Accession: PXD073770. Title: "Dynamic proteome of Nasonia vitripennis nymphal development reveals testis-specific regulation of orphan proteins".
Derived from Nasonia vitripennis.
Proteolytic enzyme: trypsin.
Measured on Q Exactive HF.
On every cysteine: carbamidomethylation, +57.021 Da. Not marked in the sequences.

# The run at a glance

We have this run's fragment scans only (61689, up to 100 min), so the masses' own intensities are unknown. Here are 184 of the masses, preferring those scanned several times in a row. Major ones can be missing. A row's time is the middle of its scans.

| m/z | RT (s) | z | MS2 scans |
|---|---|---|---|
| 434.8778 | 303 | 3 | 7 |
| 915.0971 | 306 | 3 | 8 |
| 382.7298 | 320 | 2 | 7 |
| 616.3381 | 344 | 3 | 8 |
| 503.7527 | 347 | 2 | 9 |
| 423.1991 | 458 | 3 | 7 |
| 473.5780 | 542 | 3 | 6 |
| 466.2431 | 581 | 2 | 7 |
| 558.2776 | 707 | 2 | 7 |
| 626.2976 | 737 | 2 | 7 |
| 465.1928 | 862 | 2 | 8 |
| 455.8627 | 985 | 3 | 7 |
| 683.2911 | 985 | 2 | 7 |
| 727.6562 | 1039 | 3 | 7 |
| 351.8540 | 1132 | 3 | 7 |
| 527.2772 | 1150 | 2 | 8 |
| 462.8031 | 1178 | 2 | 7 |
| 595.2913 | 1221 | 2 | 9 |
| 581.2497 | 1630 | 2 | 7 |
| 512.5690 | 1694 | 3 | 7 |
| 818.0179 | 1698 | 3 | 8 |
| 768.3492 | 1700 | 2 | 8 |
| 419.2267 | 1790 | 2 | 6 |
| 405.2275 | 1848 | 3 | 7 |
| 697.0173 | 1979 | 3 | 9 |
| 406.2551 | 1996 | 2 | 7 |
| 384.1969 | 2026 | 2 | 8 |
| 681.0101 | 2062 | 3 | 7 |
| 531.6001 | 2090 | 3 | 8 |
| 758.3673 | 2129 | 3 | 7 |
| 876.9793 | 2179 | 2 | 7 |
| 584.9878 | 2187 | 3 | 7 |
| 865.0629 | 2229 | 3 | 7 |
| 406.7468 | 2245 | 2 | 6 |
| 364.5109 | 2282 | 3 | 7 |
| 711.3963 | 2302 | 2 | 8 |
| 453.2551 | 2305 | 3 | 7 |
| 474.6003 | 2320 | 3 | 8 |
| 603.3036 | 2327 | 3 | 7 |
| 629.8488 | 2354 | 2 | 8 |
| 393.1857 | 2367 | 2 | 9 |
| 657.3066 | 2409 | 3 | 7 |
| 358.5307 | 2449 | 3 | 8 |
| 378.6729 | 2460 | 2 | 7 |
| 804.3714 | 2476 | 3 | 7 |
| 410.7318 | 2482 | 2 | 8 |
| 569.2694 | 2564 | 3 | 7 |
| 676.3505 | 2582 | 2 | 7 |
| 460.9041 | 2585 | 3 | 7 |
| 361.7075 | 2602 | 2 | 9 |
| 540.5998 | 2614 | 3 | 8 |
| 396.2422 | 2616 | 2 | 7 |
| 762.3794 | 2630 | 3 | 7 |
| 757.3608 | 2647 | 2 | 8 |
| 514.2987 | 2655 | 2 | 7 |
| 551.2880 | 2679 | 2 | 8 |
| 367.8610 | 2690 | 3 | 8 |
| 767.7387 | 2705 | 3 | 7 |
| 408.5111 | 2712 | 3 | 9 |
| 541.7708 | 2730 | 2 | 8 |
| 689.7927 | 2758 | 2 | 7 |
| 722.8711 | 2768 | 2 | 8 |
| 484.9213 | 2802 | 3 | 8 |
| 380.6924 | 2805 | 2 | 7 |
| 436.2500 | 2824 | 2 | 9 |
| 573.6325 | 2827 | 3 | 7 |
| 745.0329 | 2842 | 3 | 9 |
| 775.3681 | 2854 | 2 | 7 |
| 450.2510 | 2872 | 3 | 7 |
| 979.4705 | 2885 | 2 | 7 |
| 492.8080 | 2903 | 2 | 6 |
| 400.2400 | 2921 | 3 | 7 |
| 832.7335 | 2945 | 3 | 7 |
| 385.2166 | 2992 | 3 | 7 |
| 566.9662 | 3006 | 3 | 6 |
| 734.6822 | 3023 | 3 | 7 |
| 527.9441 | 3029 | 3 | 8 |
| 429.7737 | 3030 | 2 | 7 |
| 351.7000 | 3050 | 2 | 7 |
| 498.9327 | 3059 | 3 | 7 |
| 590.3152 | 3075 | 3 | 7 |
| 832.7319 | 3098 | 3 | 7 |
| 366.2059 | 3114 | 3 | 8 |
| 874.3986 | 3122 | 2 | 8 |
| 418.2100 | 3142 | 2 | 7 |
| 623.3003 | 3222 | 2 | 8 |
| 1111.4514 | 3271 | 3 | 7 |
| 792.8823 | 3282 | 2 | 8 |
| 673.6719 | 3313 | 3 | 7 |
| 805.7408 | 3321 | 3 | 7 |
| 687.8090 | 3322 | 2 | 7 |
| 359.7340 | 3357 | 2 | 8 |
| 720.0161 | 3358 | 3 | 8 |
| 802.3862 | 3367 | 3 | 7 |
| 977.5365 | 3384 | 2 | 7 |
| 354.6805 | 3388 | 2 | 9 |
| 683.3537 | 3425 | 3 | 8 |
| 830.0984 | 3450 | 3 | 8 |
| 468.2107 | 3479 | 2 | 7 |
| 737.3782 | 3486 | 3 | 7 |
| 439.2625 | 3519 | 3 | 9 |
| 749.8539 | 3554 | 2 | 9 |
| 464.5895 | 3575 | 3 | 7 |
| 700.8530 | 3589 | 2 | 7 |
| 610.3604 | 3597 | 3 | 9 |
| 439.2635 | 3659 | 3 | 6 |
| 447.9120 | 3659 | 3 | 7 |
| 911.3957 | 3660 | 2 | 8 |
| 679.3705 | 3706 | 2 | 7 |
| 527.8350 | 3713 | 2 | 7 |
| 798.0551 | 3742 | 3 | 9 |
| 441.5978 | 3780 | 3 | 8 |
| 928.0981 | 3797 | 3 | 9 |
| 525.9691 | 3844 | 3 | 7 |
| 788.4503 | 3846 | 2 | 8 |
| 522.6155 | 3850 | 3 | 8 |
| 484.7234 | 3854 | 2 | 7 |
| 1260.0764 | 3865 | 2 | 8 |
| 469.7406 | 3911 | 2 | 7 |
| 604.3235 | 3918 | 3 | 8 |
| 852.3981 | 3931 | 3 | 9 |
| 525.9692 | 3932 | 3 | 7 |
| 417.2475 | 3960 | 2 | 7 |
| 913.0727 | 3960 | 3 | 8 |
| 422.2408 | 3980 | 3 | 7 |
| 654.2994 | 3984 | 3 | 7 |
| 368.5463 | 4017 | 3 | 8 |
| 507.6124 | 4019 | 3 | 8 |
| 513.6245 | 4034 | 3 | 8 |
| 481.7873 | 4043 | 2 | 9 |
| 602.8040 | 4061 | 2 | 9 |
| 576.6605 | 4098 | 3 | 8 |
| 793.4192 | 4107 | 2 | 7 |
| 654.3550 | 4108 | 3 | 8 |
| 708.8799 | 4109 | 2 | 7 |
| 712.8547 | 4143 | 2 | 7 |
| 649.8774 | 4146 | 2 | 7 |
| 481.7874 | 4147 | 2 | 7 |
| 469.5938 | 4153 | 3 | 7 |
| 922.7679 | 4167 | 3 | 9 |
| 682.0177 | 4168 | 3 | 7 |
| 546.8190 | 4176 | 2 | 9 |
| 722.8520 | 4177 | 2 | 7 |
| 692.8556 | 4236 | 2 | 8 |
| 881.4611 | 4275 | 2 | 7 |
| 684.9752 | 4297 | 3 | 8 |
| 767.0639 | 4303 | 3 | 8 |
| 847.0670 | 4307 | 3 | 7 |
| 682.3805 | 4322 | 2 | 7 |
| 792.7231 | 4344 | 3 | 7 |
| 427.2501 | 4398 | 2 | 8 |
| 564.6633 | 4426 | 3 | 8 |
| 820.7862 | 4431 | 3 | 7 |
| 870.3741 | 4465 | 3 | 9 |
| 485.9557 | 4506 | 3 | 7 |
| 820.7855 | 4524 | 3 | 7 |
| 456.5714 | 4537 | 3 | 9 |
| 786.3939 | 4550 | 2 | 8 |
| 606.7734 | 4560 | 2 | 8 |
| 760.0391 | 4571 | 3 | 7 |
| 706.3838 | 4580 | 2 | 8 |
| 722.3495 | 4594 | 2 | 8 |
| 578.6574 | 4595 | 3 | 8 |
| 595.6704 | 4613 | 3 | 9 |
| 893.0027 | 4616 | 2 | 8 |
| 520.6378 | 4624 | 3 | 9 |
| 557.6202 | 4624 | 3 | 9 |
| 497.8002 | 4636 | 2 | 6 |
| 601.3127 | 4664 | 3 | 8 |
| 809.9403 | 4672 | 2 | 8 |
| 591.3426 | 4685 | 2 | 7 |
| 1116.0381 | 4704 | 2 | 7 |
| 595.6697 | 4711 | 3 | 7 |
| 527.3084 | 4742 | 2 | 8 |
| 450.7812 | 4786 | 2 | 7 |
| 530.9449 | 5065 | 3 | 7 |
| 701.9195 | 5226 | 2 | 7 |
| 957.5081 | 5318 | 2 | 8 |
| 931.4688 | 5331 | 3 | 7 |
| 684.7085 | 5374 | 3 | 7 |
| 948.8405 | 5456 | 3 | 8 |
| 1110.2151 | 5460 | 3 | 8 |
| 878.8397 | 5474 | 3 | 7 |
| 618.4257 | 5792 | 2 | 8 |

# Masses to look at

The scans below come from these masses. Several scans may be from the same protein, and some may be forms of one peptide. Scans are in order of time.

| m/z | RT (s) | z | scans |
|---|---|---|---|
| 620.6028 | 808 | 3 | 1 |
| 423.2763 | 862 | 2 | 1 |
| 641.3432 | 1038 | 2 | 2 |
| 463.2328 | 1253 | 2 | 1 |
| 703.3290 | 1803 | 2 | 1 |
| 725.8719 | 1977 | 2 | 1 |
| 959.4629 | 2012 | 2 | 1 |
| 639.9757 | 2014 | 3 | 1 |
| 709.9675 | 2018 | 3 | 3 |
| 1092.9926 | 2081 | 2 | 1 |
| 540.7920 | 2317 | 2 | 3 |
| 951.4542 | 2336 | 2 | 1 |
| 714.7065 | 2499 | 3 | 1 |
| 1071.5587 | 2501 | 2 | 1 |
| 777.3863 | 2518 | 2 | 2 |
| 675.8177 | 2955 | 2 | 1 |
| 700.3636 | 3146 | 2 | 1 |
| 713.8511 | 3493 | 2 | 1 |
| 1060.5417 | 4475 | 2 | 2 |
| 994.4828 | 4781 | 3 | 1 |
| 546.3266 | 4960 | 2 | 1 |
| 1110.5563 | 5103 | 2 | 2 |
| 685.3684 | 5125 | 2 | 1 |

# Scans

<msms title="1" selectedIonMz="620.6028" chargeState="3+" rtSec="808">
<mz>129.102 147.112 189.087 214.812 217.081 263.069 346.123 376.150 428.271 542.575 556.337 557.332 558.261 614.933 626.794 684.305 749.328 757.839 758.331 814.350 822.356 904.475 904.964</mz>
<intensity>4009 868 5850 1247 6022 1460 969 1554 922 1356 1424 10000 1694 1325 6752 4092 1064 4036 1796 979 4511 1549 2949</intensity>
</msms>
Fragment annotation: {"428.271": "y3 +RPR", "558.261": "y9++", "626.794": "y10++ +H", "684.305": "y11++ +D", "757.839": "y12++ +F", "822.356": "y13++ +E", "217.081": "b2 +SE", "346.123": "b3 +E", "749.328": "y12-NH3++", "189.087": "a2"}
Candidates, best first:
#1 SEEFDHENNSQDRPR - 0.90
Protein: PIN domain-containing protein (A0A7M7T7F7)

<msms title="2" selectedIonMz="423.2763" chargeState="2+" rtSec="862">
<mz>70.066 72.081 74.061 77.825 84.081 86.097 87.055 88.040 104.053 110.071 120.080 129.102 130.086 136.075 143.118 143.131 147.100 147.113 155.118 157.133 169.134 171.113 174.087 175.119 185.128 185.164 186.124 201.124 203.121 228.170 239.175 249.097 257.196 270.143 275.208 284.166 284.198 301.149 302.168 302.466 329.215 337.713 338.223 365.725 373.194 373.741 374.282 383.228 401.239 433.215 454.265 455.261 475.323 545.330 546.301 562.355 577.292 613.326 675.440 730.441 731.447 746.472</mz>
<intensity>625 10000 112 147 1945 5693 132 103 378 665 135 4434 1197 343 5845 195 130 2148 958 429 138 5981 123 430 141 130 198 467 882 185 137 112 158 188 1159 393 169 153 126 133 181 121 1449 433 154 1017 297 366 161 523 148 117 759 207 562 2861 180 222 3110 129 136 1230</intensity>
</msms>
Fragment annotation: {"147.113": "y1 +K", "275.208": "y2 +K", "475.323": "y4 +TV", "562.355": "y5 +S", "675.440": "y6 +L", "338.223": "y6++", "746.472": "y7 +A", "373.741": "y7++", "171.113": "b2 +VA", "284.198": "b3 +L", "129.102": "y1-H2O", "130.086": "y1-NH3", "257.196": "y2-H2O", "545.330": "y5-NH3", "329.215": "y6-H2O++", "454.265": "b5-H2O", "143.118": "a2", "157.133": "int AL-CO", "185.128": "int AL", "201.124": "int LS", "228.170": "int VK", "401.239": "int LSTV", "72.081": "imm. V", "74.061": "imm. T", "84.081": "imm. K-NH3", "86.097": "imm. L/I"}
Candidates, best first:
#1 VALSTVKK - 0.99
Protein: Macro domain-containing protein (100117741, A0A7M7HFR1)

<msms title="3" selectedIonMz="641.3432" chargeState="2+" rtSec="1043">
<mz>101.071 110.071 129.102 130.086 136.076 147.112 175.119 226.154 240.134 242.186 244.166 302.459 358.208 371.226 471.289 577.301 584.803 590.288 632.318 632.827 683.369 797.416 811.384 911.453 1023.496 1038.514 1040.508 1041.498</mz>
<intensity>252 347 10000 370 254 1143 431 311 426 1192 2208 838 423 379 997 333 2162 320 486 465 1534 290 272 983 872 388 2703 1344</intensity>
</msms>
Fragment annotation: {"147.112": "y1 +K", "244.166": "y2 +P", "358.208": "y3 +N", "471.289": "y4 +L", "683.369": "y6 +PD", "797.416": "y7 +N", "911.453": "y8 +N", "1040.508": "y9 +E", "584.803": "y10++ +K", "242.186": "b2 +IK", "371.226": "b3 +E", "811.384": "b7", "1038.514": "b9 +LN", "129.102": "y1-H2O", "130.086": "y1-NH3", "226.154": "y2-H2O", "632.827": "precursor-NH3++"}
Candidates, best first:
#1 IKENNPDLNPK - 0.99
Protein: HMG box domain-containing protein (100114857, A0A7M7G3S8)

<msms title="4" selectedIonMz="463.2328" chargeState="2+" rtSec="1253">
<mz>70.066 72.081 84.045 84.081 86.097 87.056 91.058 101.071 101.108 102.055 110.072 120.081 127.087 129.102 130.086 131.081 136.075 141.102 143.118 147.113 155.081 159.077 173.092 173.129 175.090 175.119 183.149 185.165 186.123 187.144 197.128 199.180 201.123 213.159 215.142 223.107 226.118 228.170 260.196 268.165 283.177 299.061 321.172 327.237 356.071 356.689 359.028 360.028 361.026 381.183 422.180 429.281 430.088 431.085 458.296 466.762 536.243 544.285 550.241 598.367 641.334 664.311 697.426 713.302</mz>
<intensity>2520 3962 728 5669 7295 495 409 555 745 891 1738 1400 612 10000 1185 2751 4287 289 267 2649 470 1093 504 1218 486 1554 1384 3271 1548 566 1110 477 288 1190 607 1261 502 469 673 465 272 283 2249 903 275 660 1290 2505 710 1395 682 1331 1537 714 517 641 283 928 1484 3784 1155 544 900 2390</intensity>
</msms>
Fragment annotation: {"175.119": "y1 +R", "422.180": "y3 +CS", "550.241": "y4 +Q", "713.302": "y5 +Y", "213.159": "b2 +VL", "664.311": "b5 +YQC", "185.165": "a2", "72.081": "imm. V", "84.045": "imm. Q-NH3", "86.097": "imm. L/I", "101.071": "imm. Q", "136.075": "imm. Y"}
Candidates, best first:
#1 VLYQCSR - 0.70
Protein: ARID domain-containing protein (A0A7M7TA00), if the peptide is right

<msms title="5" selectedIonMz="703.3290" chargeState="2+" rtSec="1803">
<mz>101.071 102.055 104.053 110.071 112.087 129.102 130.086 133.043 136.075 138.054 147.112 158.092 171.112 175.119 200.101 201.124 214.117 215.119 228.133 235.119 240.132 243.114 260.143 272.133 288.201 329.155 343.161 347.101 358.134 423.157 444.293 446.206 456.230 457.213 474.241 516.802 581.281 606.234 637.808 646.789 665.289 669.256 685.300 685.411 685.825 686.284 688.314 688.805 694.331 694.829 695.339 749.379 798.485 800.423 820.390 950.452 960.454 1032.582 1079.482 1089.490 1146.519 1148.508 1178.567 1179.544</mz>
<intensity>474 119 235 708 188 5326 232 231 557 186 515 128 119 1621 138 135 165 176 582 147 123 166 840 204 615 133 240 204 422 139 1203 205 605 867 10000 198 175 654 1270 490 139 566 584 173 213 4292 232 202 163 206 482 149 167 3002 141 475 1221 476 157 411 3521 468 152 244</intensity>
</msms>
Fragment annotation: {"288.201": "y2 +RL", "444.293": "y4 +GV", "800.423": "y8", "960.454": "y9 +C", "1089.490": "y10 +E", "1146.519": "y11 +G", "637.808": "y12++ +K", "260.143": "b2 +MK", "446.206": "b4 +GE", "606.234": "b5 +C", "243.114": "b2-NH3", "694.331": "precursor-H2O++", "347.101": "int GEC", "102.055": "imm. E", "104.053": "imm. M", "112.087": "imm. R-NH3", "133.043": "imm. C(cam)", "694.829": "precursor-H2O++ 13C"}
Candidates, best first:
#1 MKGECPGSDGVRL - 0.99
Protein: Kazal-like domain-containing protein (100119245, A0A7M7G2M4)

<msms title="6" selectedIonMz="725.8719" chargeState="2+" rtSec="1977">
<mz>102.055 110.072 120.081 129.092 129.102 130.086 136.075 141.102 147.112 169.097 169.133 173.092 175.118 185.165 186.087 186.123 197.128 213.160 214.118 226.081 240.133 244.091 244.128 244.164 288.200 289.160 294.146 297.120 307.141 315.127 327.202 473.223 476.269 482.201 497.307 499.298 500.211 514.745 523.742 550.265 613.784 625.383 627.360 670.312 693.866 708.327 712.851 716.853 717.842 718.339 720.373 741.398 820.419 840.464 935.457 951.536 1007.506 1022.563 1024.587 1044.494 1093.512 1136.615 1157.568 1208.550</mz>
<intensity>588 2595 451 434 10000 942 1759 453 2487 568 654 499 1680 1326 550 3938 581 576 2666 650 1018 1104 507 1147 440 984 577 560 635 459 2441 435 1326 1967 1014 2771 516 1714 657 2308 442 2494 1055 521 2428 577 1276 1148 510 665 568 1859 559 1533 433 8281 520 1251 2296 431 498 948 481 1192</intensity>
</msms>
Fragment annotation: {"175.118": "y1 +R", "289.160": "y3 +GG", "499.298": "y5 +PI", "627.360": "y6 +Q", "741.398": "y7 +N", "951.536": "y9 +PI", "476.269": "y9++", "1022.563": "y10 +A", "1136.615": "y11 +N", "244.091": "b2 +EN", "315.127": "b3 +A", "500.211": "b5 +NA", "226.081": "b2-H2O", "297.120": "b3-H2O", "482.201": "b5-H2O", "102.055": "a1"}
Candidates, best first:
#1 ENANAPINQPIGGR - 0.99
Protein: PIN domain-containing protein (A0A7M7T7F7)

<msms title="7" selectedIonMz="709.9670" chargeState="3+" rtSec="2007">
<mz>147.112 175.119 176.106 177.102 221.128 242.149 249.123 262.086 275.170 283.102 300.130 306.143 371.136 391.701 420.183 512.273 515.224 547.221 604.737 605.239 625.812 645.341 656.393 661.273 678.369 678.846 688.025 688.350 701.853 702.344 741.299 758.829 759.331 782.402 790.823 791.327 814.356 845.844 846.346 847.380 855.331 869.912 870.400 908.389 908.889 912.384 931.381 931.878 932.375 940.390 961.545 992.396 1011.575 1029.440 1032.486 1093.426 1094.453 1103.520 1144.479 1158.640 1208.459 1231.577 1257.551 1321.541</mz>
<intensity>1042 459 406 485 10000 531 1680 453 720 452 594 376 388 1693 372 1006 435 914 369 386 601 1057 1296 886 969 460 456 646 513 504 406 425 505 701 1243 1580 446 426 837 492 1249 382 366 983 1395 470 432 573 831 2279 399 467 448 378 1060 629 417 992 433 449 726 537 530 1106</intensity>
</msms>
Fragment annotation: {"147.112": "y1 +K", "741.299": "y6", "855.331": "y7 +N", "992.396": "y8 +H", "1093.426": "y9 +T", "547.221": "y9++", "1208.459": "y10 +D", "604.737": "y10++", "1321.541": "y11 +L", "661.273": "y11++", "790.823": "y13++ +CV", "940.390": "y16++ +GNQ", "249.123": "b2 +TF", "306.143": "b3 +G", "420.183": "b4 +N", "791.327": "y7-CH4SO", "1029.440": "y9-CH4SO", "515.224": "y9-CH4SO++", "1257.551": "y11-CH4SO", "758.829": "y13-CH4SO++", "845.844": "y14-H2O++", "846.346": "y14-NH3++", "908.389": "y16-CH4SO++", "931.381": "y16-H2O++", "931.878": "b16-H2O++", "221.128": "a2", "300.130": "int GNQ", "605.239": "y10++ 13C", "759.331": "y13-CH4SO++ 13C", "908.889": "y16-CH4SO++ 13C", "932.375": "b16-H2O++ 13C"}
Candidates, best first:
#1 TFGNQCVLDTHNCEM(+15.99)GTK - 0.99
Protein: Kazal-like domain-containing protein (100119245, A0A7M7G2M4)

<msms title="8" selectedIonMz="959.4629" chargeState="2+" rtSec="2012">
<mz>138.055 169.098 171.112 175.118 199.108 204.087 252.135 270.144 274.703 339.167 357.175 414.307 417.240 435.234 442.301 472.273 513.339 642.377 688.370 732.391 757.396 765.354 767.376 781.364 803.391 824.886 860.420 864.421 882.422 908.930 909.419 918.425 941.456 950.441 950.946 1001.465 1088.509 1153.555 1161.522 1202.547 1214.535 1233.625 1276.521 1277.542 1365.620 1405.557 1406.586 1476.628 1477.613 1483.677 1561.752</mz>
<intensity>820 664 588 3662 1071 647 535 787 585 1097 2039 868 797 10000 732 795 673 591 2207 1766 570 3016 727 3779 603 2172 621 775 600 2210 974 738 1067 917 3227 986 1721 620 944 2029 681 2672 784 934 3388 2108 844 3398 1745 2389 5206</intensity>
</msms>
Fragment annotation: {"175.118": "y1 +R", "435.234": "y3 +PY", "765.354": "y6 +SQD", "864.421": "y7 +V", "1001.465": "y8 +H", "1088.509": "y9 +S", "1202.547": "y10 +N", "1365.620": "y11 +Y", "1561.752": "y13 +PV", "781.364": "y13++", "824.886": "y14++ +S", "860.420": "y15++ +A", "908.930": "y16++ +P", "199.108": "b2 +TP", "270.144": "b3 +A", "357.175": "b4 +S", "1153.555": "b11", "1483.677": "b14 +SQD", "252.135": "b3-H2O", "339.167": "b4-H2O", "171.112": "a2", "950.441": "precursor-H2O++", "950.946": "precursor-NH3++", "169.098": "int PA"}
Candidates, best first:
#1 TPASPVYNSHVSQDPYR - 0.99
Protein: ARID domain-containing protein (A0A7M7TA00)

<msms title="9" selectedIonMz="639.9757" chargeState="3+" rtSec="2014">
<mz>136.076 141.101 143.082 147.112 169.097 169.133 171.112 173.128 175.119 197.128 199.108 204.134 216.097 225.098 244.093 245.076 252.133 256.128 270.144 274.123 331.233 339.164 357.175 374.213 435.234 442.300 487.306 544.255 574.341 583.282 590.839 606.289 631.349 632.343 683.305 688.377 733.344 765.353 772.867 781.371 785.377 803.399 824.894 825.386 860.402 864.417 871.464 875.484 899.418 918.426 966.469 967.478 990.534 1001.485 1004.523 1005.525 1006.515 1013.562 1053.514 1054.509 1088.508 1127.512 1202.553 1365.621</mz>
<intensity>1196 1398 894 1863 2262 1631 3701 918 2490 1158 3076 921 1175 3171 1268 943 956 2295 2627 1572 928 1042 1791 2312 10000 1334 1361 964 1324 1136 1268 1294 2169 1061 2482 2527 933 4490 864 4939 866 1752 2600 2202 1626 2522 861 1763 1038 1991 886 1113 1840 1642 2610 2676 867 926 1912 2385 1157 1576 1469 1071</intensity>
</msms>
Same neutral mass as scan 8, in a different charge state and at about the same time. The peaks in common include that scan's y7, y8, y9, y10, y11, y13++, y14++ and y15++.
Fragment annotation: {"175.119": "y1 +R", "435.234": "y3 +PY", "765.353": "y6 +SQD", "864.417": "y7 +V", "1001.485": "y8 +H", "1088.508": "y9 +S", "1202.553": "y10 +N", "1365.621": "y11 +Y", "683.305": "y11++", "781.371": "y13++ +PV", "824.894": "y14++ +S", "860.402": "y15++ +A", "606.289": "y16+++ +P", "199.108": "b2 +TP", "270.144": "b3 +A", "357.175": "b4 +S", "1054.509": "b10", "772.867": "y13-NH3++", "252.133": "b3-H2O", "339.164": "b4-H2O", "899.418": "b9-H2O", "733.344": "b14-H2O++", "171.112": "a2", "141.101": "int PA-CO", "169.097": "int PA", "169.133": "int PV-CO", "197.128": "int PV", "216.097": "int SQ", "225.098": "int SH", "244.093": "int QD", "256.128": "int PAS", "136.076": "imm. Y"}
Candidates, best first:
#1 TPASPVYNSHVSQDPYR - 0.99
Protein: ARID domain-containing protein (A0A7M7TA00)

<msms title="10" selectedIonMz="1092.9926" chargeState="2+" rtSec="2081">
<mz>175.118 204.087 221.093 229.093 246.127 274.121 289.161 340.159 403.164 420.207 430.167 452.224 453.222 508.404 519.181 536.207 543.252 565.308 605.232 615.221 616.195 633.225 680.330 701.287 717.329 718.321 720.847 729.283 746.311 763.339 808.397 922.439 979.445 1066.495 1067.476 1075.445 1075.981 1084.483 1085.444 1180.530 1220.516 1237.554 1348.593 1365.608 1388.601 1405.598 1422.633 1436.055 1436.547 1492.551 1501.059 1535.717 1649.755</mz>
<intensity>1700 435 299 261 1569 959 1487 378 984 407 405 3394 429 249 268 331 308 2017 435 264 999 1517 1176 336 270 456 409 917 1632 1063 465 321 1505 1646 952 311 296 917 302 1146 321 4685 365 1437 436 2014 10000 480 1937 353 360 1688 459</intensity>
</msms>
Fragment annotation: {"175.118": "y1 +R", "289.161": "y2 +N", "452.224": "y3 +Y", "565.308": "y4 +I", "680.330": "y5 +D", "808.397": "y6 +Q", "922.439": "y7 +N", "979.445": "y8 +G", "1066.495": "y9 +S", "1180.530": "y10 +N", "1237.554": "y11 +G", "1365.608": "y12 +Q", "1422.633": "y13 +G", "1535.717": "y14 +I", "1649.755": "y15 +N", "221.093": "b2 +GY", "536.207": "b5 +SNN", "763.339": "b7 +NI", "1220.516": "y11-NH3", "1348.593": "y12-NH3", "1405.598": "y13-NH3", "519.181": "b5-NH3", "633.225": "b6-NH3", "746.311": "b7-NH3", "1084.483": "precursor-NH3++", "229.093": "int NN", "430.167": "int SNNN"}
Candidates, best first:
#1 GYSNNNIGQGNSGNQDIYNR - 0.90
Protein: ARID domain-containing protein (A0A7M7TA00)

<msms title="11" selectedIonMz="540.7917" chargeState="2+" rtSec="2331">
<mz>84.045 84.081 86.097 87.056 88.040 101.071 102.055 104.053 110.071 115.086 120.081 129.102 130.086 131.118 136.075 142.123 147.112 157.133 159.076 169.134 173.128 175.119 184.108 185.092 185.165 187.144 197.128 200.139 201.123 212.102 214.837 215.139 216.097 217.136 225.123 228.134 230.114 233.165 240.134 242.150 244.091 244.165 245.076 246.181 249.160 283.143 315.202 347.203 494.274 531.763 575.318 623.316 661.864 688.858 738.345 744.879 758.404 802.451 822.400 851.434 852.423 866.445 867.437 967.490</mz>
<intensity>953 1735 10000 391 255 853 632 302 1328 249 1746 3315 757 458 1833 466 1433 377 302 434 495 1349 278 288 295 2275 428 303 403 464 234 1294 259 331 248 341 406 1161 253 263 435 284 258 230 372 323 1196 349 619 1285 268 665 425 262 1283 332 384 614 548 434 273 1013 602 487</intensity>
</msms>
Fragment annotation: {"147.112": "y1 +K", "315.202": "y3 +PA", "575.318": "y5 +M(+15.99)L", "866.445": "y8 +GAY", "967.490": "y9 +T", "215.139": "b2 +IT", "129.102": "y1-H2O", "130.086": "y1-NH3", "200.139": "y2-H2O", "201.123": "y2-NH3", "197.128": "b2-H2O", "187.144": "a2", "244.165": "a3", "159.076": "int TG", "84.081": "imm. K-NH3", "86.097": "imm. L/I", "104.053": "imm. M", "136.075": "imm. Y"}
Candidates, best first:
#1 ITGAYM(+15.99)LPAK - 0.99
Protein: Macro domain-containing protein (100117741, A0A7M7HFR1)
Likely interfering peptide: QTIDEFATR/2 at m/z 540.77, with y1 175.119, b2 230.114, y3 347.203, y4 494.274, y5 623.316, y6 738.345

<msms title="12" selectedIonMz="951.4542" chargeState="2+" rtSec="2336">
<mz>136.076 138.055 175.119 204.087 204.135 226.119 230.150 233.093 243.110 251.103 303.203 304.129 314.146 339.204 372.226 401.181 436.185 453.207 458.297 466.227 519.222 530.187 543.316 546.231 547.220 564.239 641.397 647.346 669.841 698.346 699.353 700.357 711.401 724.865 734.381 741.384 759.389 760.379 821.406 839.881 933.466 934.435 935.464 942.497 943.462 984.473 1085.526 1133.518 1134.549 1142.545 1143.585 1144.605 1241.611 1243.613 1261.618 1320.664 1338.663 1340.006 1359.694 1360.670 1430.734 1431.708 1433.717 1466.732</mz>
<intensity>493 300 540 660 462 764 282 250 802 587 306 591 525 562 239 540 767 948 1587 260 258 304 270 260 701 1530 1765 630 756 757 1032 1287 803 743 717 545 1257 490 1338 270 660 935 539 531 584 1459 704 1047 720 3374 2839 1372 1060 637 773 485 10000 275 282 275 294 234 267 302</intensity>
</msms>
Fragment annotation: {"175.119": "y1 +R", "647.346": "y7", "734.381": "y8 +S", "821.406": "y9 +S", "984.473": "y10 +Y", "1085.526": "y11 +T", "1142.545": "y12 +G", "1241.611": "y13 +V", "1338.663": "y14 +P", "669.841": "y14++", "1466.732": "y15 +Q", "251.103": "b2 +YS", "436.185": "b4 +AN", "564.239": "b5 +Q", "1320.664": "y14-H2O", "724.865": "y15-H2O++", "233.093": "b2-H2O", "304.129": "b3-H2O", "546.231": "b5-H2O", "547.220": "b5-NH3", "226.119": "int QP", "243.110": "int NQ", "314.146": "int ANQ", "401.181": "int SANQ", "136.076": "imm. Y"}
Candidates, best first:
#1 YSANQPVGTYSSGSASGIR - 0.99
Protein: ARID domain-containing protein (A0A7M7TA00)
Likely interfering peptide: ELTKATDPNYQPQIVGK/2 at m/z 951.50, with y2 204.135, y3 303.203, b5 543.316, y6 641.397, b7 759.389, y12 1359.694, y13 1430.734

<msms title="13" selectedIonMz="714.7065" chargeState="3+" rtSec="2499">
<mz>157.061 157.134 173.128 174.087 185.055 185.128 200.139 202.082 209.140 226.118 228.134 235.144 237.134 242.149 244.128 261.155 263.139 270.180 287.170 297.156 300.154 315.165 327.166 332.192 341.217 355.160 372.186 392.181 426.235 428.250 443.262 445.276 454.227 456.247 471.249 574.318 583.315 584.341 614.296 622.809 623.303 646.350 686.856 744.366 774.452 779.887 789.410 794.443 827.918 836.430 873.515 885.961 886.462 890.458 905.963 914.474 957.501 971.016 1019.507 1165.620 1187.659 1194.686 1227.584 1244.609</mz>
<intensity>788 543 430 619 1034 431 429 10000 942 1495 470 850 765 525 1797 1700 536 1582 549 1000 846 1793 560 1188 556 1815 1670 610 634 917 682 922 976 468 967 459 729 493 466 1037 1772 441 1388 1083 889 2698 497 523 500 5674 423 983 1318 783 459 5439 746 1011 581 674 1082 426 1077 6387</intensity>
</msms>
Fragment annotation: {"261.155": "y2 +NK", "332.192": "y3 +A", "445.276": "y4 +L", "574.318": "y5 +E", "789.410": "y7 +NT", "890.458": "y8 +T", "1019.507": "y9 +E", "1244.609": "y11 +PQ", "622.809": "y11++", "686.856": "y12++ +K", "744.366": "y13++ +D", "779.887": "y14++ +A", "836.430": "y15++ +L", "885.961": "y16++ +V", "914.474": "y17++ +G", "971.016": "y18++ +I", "202.082": "b2 +SN", "315.165": "b3 +I", "372.186": "b4 +G", "584.341": "b6 +VL", "905.963": "b17++", "244.128": "y2-NH3", "428.250": "y4-NH3", "1227.584": "y11-NH3", "614.296": "y11-NH3++", "827.918": "y15-NH3++", "185.055": "b2-NH3", "297.156": "b3-H2O", "355.160": "b4-NH3", "454.227": "b5-NH3", "174.087": "a2", "287.170": "a3", "157.134": "int LA-CO", "185.128": "int LA", "200.139": "int NI-CO", "226.118": "int PQ", "228.134": "int NI", "270.180": "int IGV", "300.154": "int LAD", "341.217": "int GVLA", "886.462": "y16++ 13C"}
Candidates, best first:
#1 SNIGVLADKPQETNTELANK - 0.99
Protein: Macro domain-containing protein (100117741, A0A7M7HFR1)

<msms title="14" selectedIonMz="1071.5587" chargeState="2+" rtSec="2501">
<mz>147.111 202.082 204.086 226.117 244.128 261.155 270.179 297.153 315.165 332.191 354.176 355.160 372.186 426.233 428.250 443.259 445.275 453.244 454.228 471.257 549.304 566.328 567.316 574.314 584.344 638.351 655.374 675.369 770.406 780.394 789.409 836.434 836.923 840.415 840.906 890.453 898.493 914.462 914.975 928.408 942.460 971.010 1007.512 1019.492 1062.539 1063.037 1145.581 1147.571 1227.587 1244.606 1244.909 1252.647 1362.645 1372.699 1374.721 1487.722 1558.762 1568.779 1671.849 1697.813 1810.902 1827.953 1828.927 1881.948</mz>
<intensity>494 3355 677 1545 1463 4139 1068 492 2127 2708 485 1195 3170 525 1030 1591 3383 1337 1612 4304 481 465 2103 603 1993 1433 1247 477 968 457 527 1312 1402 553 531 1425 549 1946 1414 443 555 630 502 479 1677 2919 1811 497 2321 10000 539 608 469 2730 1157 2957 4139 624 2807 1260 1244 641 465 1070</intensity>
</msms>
Same neutral mass as scan 13, in a different charge state and at about the same time. Recurring here: scan 13's y5, y7, y8, y9, y11, y15++, y17++ and y18++.
Fragment annotation: {"147.111": "y1 +K", "261.155": "y2 +N", "332.191": "y3 +A", "445.275": "y4 +L", "574.314": "y5 +E", "675.369": "y6 +T", "789.409": "y7 +N", "890.453": "y8 +T", "1019.492": "y9 +E", "1147.571": "y10 +Q", "1244.606": "y11 +P", "1372.699": "y12 +K", "1487.722": "y13 +D", "1558.762": "y14 +A", "1671.849": "y15 +L", "836.434": "y15++", "1827.953": "y17 +GV", "914.462": "y17++", "971.010": "y18++ +I", "202.082": "b2 +SN", "315.165": "b3 +I", "372.186": "b4 +G", "471.257": "b5 +V", "584.344": "b6 +L", "655.374": "b7 +A", "770.406": "b8 +D", "898.493": "b9 +K", "1252.647": "b12 +PQE", "1568.779": "b15 +TNT", "1697.813": "b16 +E", "1810.902": "b17 +L", "1881.948": "b18 +A", "244.128": "y2-NH3", "428.250": "y4-NH3", "1227.587": "y11-NH3", "297.153": "b3-H2O", "354.176": "b4-H2O", "355.160": "b4-NH3", "453.244": "b5-H2O", "454.228": "b5-NH3", "566.328": "b6-H2O", "567.316": "b6-NH3", "638.351": "b7-NH3", "840.415": "b16-H2O++", "840.906": "b16-NH3++", "443.259": "a5", "1062.539": "precursor-H2O++", "1063.037": "precursor-NH3++", "226.117": "int PQ", "270.179": "int IGV"}
Candidates, best first:
#1 SNIGVLADKPQETNTELANK - 0.99
Protein: Macro domain-containing protein (100117741, A0A7M7HFR1)

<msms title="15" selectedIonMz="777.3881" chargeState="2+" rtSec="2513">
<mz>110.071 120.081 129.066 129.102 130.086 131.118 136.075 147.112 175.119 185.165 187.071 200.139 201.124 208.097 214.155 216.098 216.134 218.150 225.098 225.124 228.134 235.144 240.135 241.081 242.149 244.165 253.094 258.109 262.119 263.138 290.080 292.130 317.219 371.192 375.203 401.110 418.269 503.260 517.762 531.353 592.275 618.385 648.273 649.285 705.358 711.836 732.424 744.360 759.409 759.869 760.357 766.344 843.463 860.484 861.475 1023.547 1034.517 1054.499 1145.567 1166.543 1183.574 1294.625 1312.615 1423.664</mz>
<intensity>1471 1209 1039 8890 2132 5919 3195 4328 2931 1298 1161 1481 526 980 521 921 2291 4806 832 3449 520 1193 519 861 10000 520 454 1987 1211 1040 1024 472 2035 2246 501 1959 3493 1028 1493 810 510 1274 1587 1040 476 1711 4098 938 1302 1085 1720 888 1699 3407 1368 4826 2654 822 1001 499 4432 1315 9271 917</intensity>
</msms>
Fragment annotation: {"147.112": "y1 +K", "218.150": "y2 +A", "317.219": "y3 +V", "418.269": "y4 +T", "531.353": "y5 +L", "618.385": "y6 +S", "732.424": "y7 +N", "860.484": "y8 +Q", "1023.547": "y9 +Y", "1183.574": "y10 +C", "1312.615": "y11 +E", "242.149": "b2 +LQ", "371.192": "b3 +E", "129.102": "y1-H2O", "130.086": "y1-NH3", "200.139": "y2-H2O", "201.124": "y2-NH3", "843.463": "y8-NH3", "1166.543": "y10-NH3", "1294.625": "y11-H2O", "1423.664": "y12-NH3", "711.836": "y12-H2O++", "225.124": "b2-NH3", "214.155": "a2", "258.109": "int QE", "290.080": "int EC", "292.130": "int YQ", "136.075": "imm. Y"}
Candidates, best first:
#1 LQECYQNSLTVAK - 0.99
Protein: Macro domain-containing protein (100117741, A0A7M7HFR1)

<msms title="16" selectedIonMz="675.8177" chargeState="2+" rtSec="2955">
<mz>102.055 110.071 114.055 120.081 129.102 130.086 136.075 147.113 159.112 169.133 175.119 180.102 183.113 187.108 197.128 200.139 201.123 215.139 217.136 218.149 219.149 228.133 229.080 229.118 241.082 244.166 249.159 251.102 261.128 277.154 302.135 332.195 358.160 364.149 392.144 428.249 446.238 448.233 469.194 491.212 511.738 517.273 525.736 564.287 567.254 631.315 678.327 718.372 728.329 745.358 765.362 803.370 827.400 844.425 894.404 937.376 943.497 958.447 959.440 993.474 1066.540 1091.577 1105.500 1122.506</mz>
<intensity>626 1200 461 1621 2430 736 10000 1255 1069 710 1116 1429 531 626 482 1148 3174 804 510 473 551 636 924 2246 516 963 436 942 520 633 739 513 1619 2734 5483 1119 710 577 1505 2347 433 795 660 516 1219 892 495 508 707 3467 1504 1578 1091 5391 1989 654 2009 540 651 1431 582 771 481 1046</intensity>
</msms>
Fragment annotation: {"175.119": "y1 +R", "564.287": "y5", "678.327": "y6 +N", "765.362": "y7 +S", "894.404": "y8 +E", "993.474": "y9 +V", "1122.506": "y10 +E", "229.118": "b2 +DL", "358.160": "b3 +E", "201.123": "a2", "102.055": "imm. E", "120.081": "imm. F"}
Candidates, best first:
#1 DLEVESNGFNAR - 0.99
Protein: Venom dipeptidyl peptidase 4 (100114441, A0A7M7IVT0)

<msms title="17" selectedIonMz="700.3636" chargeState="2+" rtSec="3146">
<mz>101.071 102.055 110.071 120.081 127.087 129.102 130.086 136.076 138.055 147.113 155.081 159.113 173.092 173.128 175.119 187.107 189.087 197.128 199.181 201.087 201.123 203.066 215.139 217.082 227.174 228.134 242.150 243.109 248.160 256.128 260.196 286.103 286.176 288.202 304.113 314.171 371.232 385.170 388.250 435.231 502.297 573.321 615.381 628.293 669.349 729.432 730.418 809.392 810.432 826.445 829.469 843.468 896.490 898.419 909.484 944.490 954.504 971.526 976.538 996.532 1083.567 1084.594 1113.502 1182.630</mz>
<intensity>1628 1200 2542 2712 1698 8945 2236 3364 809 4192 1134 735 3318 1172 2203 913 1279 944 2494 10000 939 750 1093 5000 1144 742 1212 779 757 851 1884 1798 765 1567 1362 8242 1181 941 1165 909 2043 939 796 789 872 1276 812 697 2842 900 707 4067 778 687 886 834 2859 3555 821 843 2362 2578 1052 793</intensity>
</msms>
Fragment annotation: {"147.113": "y1 +K", "260.196": "y2 +L", "388.250": "y3 +Q", "810.432": "y7", "996.532": "y9 +SV", "1083.567": "y10 +S", "1182.630": "y11 +V", "217.082": "b2 +SE", "129.102": "y1-H2O", "130.086": "y1-NH3", "371.232": "y3-NH3", "385.170": "b4-H2O", "189.087": "a2", "101.071": "imm. Q", "102.055": "imm. E", "120.081": "imm. F"}
Candidates, best first:
#1 SEVSSVSFTSQLK selected as M+1 - 0.99
Protein: ARID domain-containing protein (A0A7M7TA00)

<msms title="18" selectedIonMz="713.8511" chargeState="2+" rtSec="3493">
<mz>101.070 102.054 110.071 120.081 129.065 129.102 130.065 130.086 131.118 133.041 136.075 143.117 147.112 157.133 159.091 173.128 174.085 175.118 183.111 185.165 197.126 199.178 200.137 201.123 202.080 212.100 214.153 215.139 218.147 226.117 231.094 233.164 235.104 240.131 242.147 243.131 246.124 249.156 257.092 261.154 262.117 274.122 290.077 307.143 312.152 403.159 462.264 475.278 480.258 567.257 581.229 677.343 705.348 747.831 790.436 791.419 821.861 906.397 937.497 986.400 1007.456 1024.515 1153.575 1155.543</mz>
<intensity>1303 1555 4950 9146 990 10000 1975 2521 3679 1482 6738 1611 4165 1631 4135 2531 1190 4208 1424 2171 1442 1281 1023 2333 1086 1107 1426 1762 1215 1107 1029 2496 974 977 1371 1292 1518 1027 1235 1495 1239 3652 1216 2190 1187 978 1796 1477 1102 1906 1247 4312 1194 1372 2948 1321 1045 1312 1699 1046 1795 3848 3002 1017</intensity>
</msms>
Fragment annotation: {"147.112": "y1 +K", "218.147": "y2 +A", "475.278": "y5 +SGI", "677.343": "y7 +SD", "790.436": "y8 +I", "937.497": "y9 +F", "1024.515": "y10 +S", "1153.575": "y11 +E", "274.122": "b2 +LC", "403.159": "b3 +E", "129.102": "y1-H2O", "130.086": "y1-NH3", "200.137": "y2-H2O", "201.123": "y2-NH3", "246.124": "a2", "705.348": "precursor-NH3++", "242.147": "int GIA", "102.054": "imm. E", "120.081": "imm. F", "133.041": "imm. C(cam)"}
Candidates, best first:
#1 LCESFISDSGIAK - 0.99
Protein: Uncharacterized protein (100122875, A0A7M7INM5)

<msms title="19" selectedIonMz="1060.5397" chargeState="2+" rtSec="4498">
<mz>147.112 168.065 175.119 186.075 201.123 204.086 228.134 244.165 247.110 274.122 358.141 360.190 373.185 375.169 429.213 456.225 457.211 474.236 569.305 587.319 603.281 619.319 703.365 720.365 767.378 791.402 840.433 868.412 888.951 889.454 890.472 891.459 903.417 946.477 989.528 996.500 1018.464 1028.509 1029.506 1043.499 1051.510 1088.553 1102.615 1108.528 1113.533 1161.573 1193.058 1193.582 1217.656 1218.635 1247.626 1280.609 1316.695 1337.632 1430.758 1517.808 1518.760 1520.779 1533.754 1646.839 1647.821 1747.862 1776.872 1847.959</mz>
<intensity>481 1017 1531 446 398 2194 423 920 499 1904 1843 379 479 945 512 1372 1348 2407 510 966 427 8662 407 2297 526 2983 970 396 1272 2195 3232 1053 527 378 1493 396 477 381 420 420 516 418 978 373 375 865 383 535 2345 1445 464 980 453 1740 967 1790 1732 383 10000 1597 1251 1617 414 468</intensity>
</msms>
Fragment annotation: {"175.119": "y1 +R", "619.319": "y5", "720.365": "y6 +T", "791.402": "y7 +A", "890.472": "y8 +V", "989.528": "y9 +V", "1102.615": "y10 +L", "1217.656": "y11 +D", "1316.695": "y12 +V", "1430.758": "y13 +N", "1517.808": "y14 +S", "1646.839": "y15 +E", "1747.862": "y16 +T", "274.122": "b2 +LC", "373.185": "b3 +V", "474.236": "b4 +T", "603.281": "b5 +E", "903.417": "b8 +SNV", "1018.464": "b9 +D", "456.225": "b4-H2O", "1113.533": "b10-H2O", "201.123": "int VT"}
Candidates, best first:
#1 LCVTESNVDLVVATPPYSR - 0.99
Protein: ARID domain-containing protein (A0A7M7TA00)

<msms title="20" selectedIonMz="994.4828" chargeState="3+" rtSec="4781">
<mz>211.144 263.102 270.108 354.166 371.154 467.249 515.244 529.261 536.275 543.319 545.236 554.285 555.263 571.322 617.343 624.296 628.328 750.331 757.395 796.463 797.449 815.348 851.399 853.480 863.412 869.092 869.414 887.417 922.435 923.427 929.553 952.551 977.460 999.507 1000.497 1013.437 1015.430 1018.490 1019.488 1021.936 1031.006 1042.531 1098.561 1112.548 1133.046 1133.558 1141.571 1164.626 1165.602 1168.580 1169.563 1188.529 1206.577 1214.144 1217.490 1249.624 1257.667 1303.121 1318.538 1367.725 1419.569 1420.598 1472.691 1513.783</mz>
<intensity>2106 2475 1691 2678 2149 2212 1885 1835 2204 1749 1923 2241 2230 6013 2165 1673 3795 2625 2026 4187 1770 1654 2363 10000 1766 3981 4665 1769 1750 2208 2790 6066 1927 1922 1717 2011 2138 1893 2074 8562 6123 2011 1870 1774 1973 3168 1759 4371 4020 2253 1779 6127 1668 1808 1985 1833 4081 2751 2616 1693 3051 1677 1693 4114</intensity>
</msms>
Fragment annotation: {"543.319": "y5", "1098.561": "b10"}
Candidates, best first:
#1 YVSSIAFSKDFSNYVLTCSGPDPATVR - 0.55
#2 FDIPGDAGFPLNSVYAKPNSPTEADAMR selected as M+1 - 0.15
Protein: Venom dipeptidyl peptidase 4 (100114441, A0A7M7IVT0), if the peptide is right

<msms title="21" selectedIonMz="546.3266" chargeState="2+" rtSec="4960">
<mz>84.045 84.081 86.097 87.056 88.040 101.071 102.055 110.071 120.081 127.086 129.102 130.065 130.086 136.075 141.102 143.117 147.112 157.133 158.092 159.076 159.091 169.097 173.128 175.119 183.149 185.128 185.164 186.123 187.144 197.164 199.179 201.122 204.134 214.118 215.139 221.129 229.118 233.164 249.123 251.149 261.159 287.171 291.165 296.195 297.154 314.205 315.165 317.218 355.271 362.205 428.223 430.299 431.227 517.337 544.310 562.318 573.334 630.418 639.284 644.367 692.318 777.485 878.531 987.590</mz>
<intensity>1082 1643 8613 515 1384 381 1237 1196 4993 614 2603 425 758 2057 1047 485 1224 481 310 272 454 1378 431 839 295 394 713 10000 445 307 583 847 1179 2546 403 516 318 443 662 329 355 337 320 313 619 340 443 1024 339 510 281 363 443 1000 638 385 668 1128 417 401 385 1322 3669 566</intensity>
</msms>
Fragment annotation: {"147.112": "y1 +K", "204.134": "y2 +G", "317.218": "y3 +L", "430.299": "y4 +L", "517.337": "y5 +S", "630.418": "y6 +L", "777.485": "y7 +F", "878.531": "y8 +T", "214.118": "b2 +NV", "315.165": "b3 +T", "129.102": "y1-H2O", "130.086": "y1-NH3", "297.154": "b3-H2O", "87.056": "a1", "186.123": "a2", "287.171": "a3", "173.128": "int VT-CO", "201.122": "int VT", "221.129": "int TF-CO", "233.164": "int FL-CO", "249.123": "int TF", "261.159": "int FL", "296.195": "int LSL-H2O", "314.205": "int LSL", "362.205": "int TFL", "84.081": "imm. K-NH3", "86.097": "imm. L/I", "120.081": "imm. F"}
Candidates, best first:
#1 NVTFLSLLGK - 0.99
Protein: ARID domain-containing protein (A0A7M7TA00)

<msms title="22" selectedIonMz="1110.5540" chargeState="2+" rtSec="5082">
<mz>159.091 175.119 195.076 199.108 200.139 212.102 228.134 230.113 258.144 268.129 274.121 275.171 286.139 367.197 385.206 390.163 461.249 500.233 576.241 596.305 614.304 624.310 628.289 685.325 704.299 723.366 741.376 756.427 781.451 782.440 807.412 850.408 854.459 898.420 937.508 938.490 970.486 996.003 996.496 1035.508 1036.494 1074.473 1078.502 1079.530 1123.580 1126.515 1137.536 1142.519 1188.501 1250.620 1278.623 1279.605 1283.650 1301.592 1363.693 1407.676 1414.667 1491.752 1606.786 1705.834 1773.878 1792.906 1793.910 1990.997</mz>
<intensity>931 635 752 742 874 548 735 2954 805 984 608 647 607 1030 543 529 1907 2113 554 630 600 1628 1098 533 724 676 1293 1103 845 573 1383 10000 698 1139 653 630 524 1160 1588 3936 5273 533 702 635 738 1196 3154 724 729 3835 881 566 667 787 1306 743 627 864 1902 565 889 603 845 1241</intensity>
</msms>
Fragment annotation: {"275.171": "y2 +QK", "461.249": "y3 +W", "624.310": "y4 +Y", "850.408": "y6 +PE", "1036.494": "y7 +W", "1137.536": "y8 +T", "1250.620": "y9 +L", "1363.693": "y10 +I", "1491.752": "y11 +Q", "1606.786": "y12 +D", "1705.834": "y13 +V", "1792.906": "y14 +S", "1990.997": "y16 +PT", "996.003": "y16++", "230.113": "b2 +TQ", "614.304": "b6", "970.486": "b9 +DQI", "258.144": "y2-NH3", "212.102": "b2-H2O", "596.305": "b6-H2O", "199.108": "int PT", "268.129": "int PTS-H2O", "286.139": "int PTS", "385.206": "int PTSV", "390.163": "int PEY", "500.233": "int PTSVD", "576.241": "int WPEY", "628.289": "int PTSVDQ", "704.299": "int PEYWQ", "159.091": "imm. W", "1793.910": "y14 13C"}
Candidates, best first:
#1 TQPTSVDQILTWPEYWQK - 0.99
Protein: Macro domain-containing protein (100117741, A0A7M7HFR1)

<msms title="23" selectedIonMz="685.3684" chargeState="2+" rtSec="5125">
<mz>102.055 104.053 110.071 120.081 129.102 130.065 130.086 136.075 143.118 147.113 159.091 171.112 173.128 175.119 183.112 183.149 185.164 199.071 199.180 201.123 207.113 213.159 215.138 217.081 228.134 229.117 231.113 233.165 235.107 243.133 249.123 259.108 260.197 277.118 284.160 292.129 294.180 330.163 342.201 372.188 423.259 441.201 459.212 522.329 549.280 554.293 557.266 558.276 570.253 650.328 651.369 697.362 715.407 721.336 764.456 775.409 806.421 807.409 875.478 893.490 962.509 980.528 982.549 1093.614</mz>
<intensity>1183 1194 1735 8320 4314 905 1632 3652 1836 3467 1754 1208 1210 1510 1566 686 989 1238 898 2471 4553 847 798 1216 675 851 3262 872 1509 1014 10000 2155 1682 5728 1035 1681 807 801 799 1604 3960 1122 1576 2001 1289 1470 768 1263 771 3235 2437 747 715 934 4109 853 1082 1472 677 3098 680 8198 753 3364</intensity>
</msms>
Fragment annotation: {"147.113": "y1 +K", "260.197": "y2 +L", "423.259": "y3 +Y", "522.329": "y4 +V", "651.369": "y5 +E", "764.456": "y6 +L", "893.490": "y7 +E", "980.528": "y8 +S", "1093.614": "y9 +L", "277.118": "b2 +EF", "129.102": "y1-H2O", "130.086": "y1-NH3", "875.478": "y7-H2O", "962.509": "y8-H2O", "259.108": "b2-H2O", "372.188": "b3-H2O", "102.055": "a1", "249.123": "a2", "173.128": "int LS-CO", "183.112": "int LS-H2O", "199.071": "int SE-H2O", "201.123": "int LS", "215.138": "int EL-CO", "217.081": "int SE", "229.117": "int EV", "243.133": "int EL", "330.163": "int LSE", "342.201": "int LEV", "120.081": "imm. F", "136.075": "imm. Y"}
Candidates, best first:
#1 EFLSELEVYLK - 0.99
Protein: HMG box domain-containing protein (100114857, A0A7M7G3S8)

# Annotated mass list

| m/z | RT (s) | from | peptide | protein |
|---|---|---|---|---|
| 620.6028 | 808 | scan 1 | SEEFDHENNSQDRPR | PIN domain-containing protein (A0A7M7T7F7) |
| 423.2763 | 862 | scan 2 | VALSTVKK | Macro domain-containing protein (A0A7M7HFR1) |
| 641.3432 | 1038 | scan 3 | IKENNPDLNPK | HMG box domain-containing protein (A0A7M7G3S8) |
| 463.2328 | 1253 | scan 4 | VLYQCSR (uncertain) | ARID domain-containing protein (A0A7M7TA00), if the peptide is right |
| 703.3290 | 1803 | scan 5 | MKGECPGSDGVRL | Kazal-like domain-containing protein (A0A7M7G2M4) |
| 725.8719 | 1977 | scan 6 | ENANAPINQPIGGR | PIN domain-containing protein (A0A7M7T7F7) |
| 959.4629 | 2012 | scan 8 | TPASPVYNSHVSQDPYR | ARID domain-containing protein (A0A7M7TA00) |
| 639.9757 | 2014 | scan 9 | TPASPVYNSHVSQDPYR | ARID domain-containing protein (A0A7M7TA00) |
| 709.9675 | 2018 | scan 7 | TFGNQCVLDTHNCEM(+15.99)GTK | Kazal-like domain-containing protein (A0A7M7G2M4) |
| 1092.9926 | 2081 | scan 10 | GYSNNNIGQGNSGNQDIYNR | ARID domain-containing protein (A0A7M7TA00) |
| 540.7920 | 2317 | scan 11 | ITGAYM(+15.99)LPAK | Macro domain-containing protein (A0A7M7HFR1) |
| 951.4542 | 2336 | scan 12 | YSANQPVGTYSSGSASGIR | ARID domain-containing protein (A0A7M7TA00) |
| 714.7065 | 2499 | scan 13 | SNIGVLADKPQETNTELANK | Macro domain-containing protein (A0A7M7HFR1) |
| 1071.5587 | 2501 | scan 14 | SNIGVLADKPQETNTELANK | Macro domain-containing protein (A0A7M7HFR1) |
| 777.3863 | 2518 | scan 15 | LQECYQNSLTVAK | Macro domain-containing protein (A0A7M7HFR1) |
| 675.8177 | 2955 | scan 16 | DLEVESNGFNAR | Venom dipeptidyl peptidase 4 (A0A7M7IVT0) |
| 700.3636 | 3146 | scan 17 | SEVSSVSFTSQLK selected as M+1 | ARID domain-containing protein (A0A7M7TA00) |
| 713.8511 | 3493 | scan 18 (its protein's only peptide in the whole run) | LCESFISDSGIAK | Uncharacterized protein (A0A7M7INM5) (rests on one peptide) |
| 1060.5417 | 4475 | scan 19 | LCVTESNVDLVVATPPYSR | ARID domain-containing protein (A0A7M7TA00) |
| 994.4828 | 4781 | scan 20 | YVSSIAFSKDFSNYVLTCSGPDPATVR (uncertain) | Venom dipeptidyl peptidase 4 (A0A7M7IVT0), if the peptide is right |
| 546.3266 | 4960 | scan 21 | NVTFLSLLGK | ARID domain-containing protein (A0A7M7TA00) |
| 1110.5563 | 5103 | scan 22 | TQPTSVDQILTWPEYWQK | Macro domain-containing protein (A0A7M7HFR1) |
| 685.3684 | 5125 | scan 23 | EFLSELEVYLK | HMG box domain-containing protein (A0A7M7G3S8) |

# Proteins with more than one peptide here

- Scans 1 and 6: 2 peptides of PIN domain-containing protein (A0A7M7T7F7). These scans cover residues 105-119 and 661-674 of its 1818 residues.
- Scans 2, 11, 13, 14, 15 and 22: 5 peptides of Macro domain-containing protein (100117741, A0A7M7HFR1). These scans cover residues 70-87, 90-109, 168-177, 193-205 and 232-239 of its 277 residues.
- Scans 3 and 23: 2 peptides of HMG box domain-containing protein (100114857, A0A7M7G3S8). These scans cover residues 64-74 and 98-108 of its 248 residues.
- Scans 5 and 7: 2 peptides of Kazal-like domain-containing protein (100119245, A0A7M7G2M4). These scans cover residues 81-98 and 103-115 of its 115 residues.
- Scans 8, 9, 10, 12, 17, 19 and 21: 6 peptides of ARID domain-containing protein (A0A7M7TA00). These scans cover residues 763-779, 1029-1067, 1475-1487, 1733-1742 and 1858-1876 of its 2021 residues. Scan 4 may belong here too.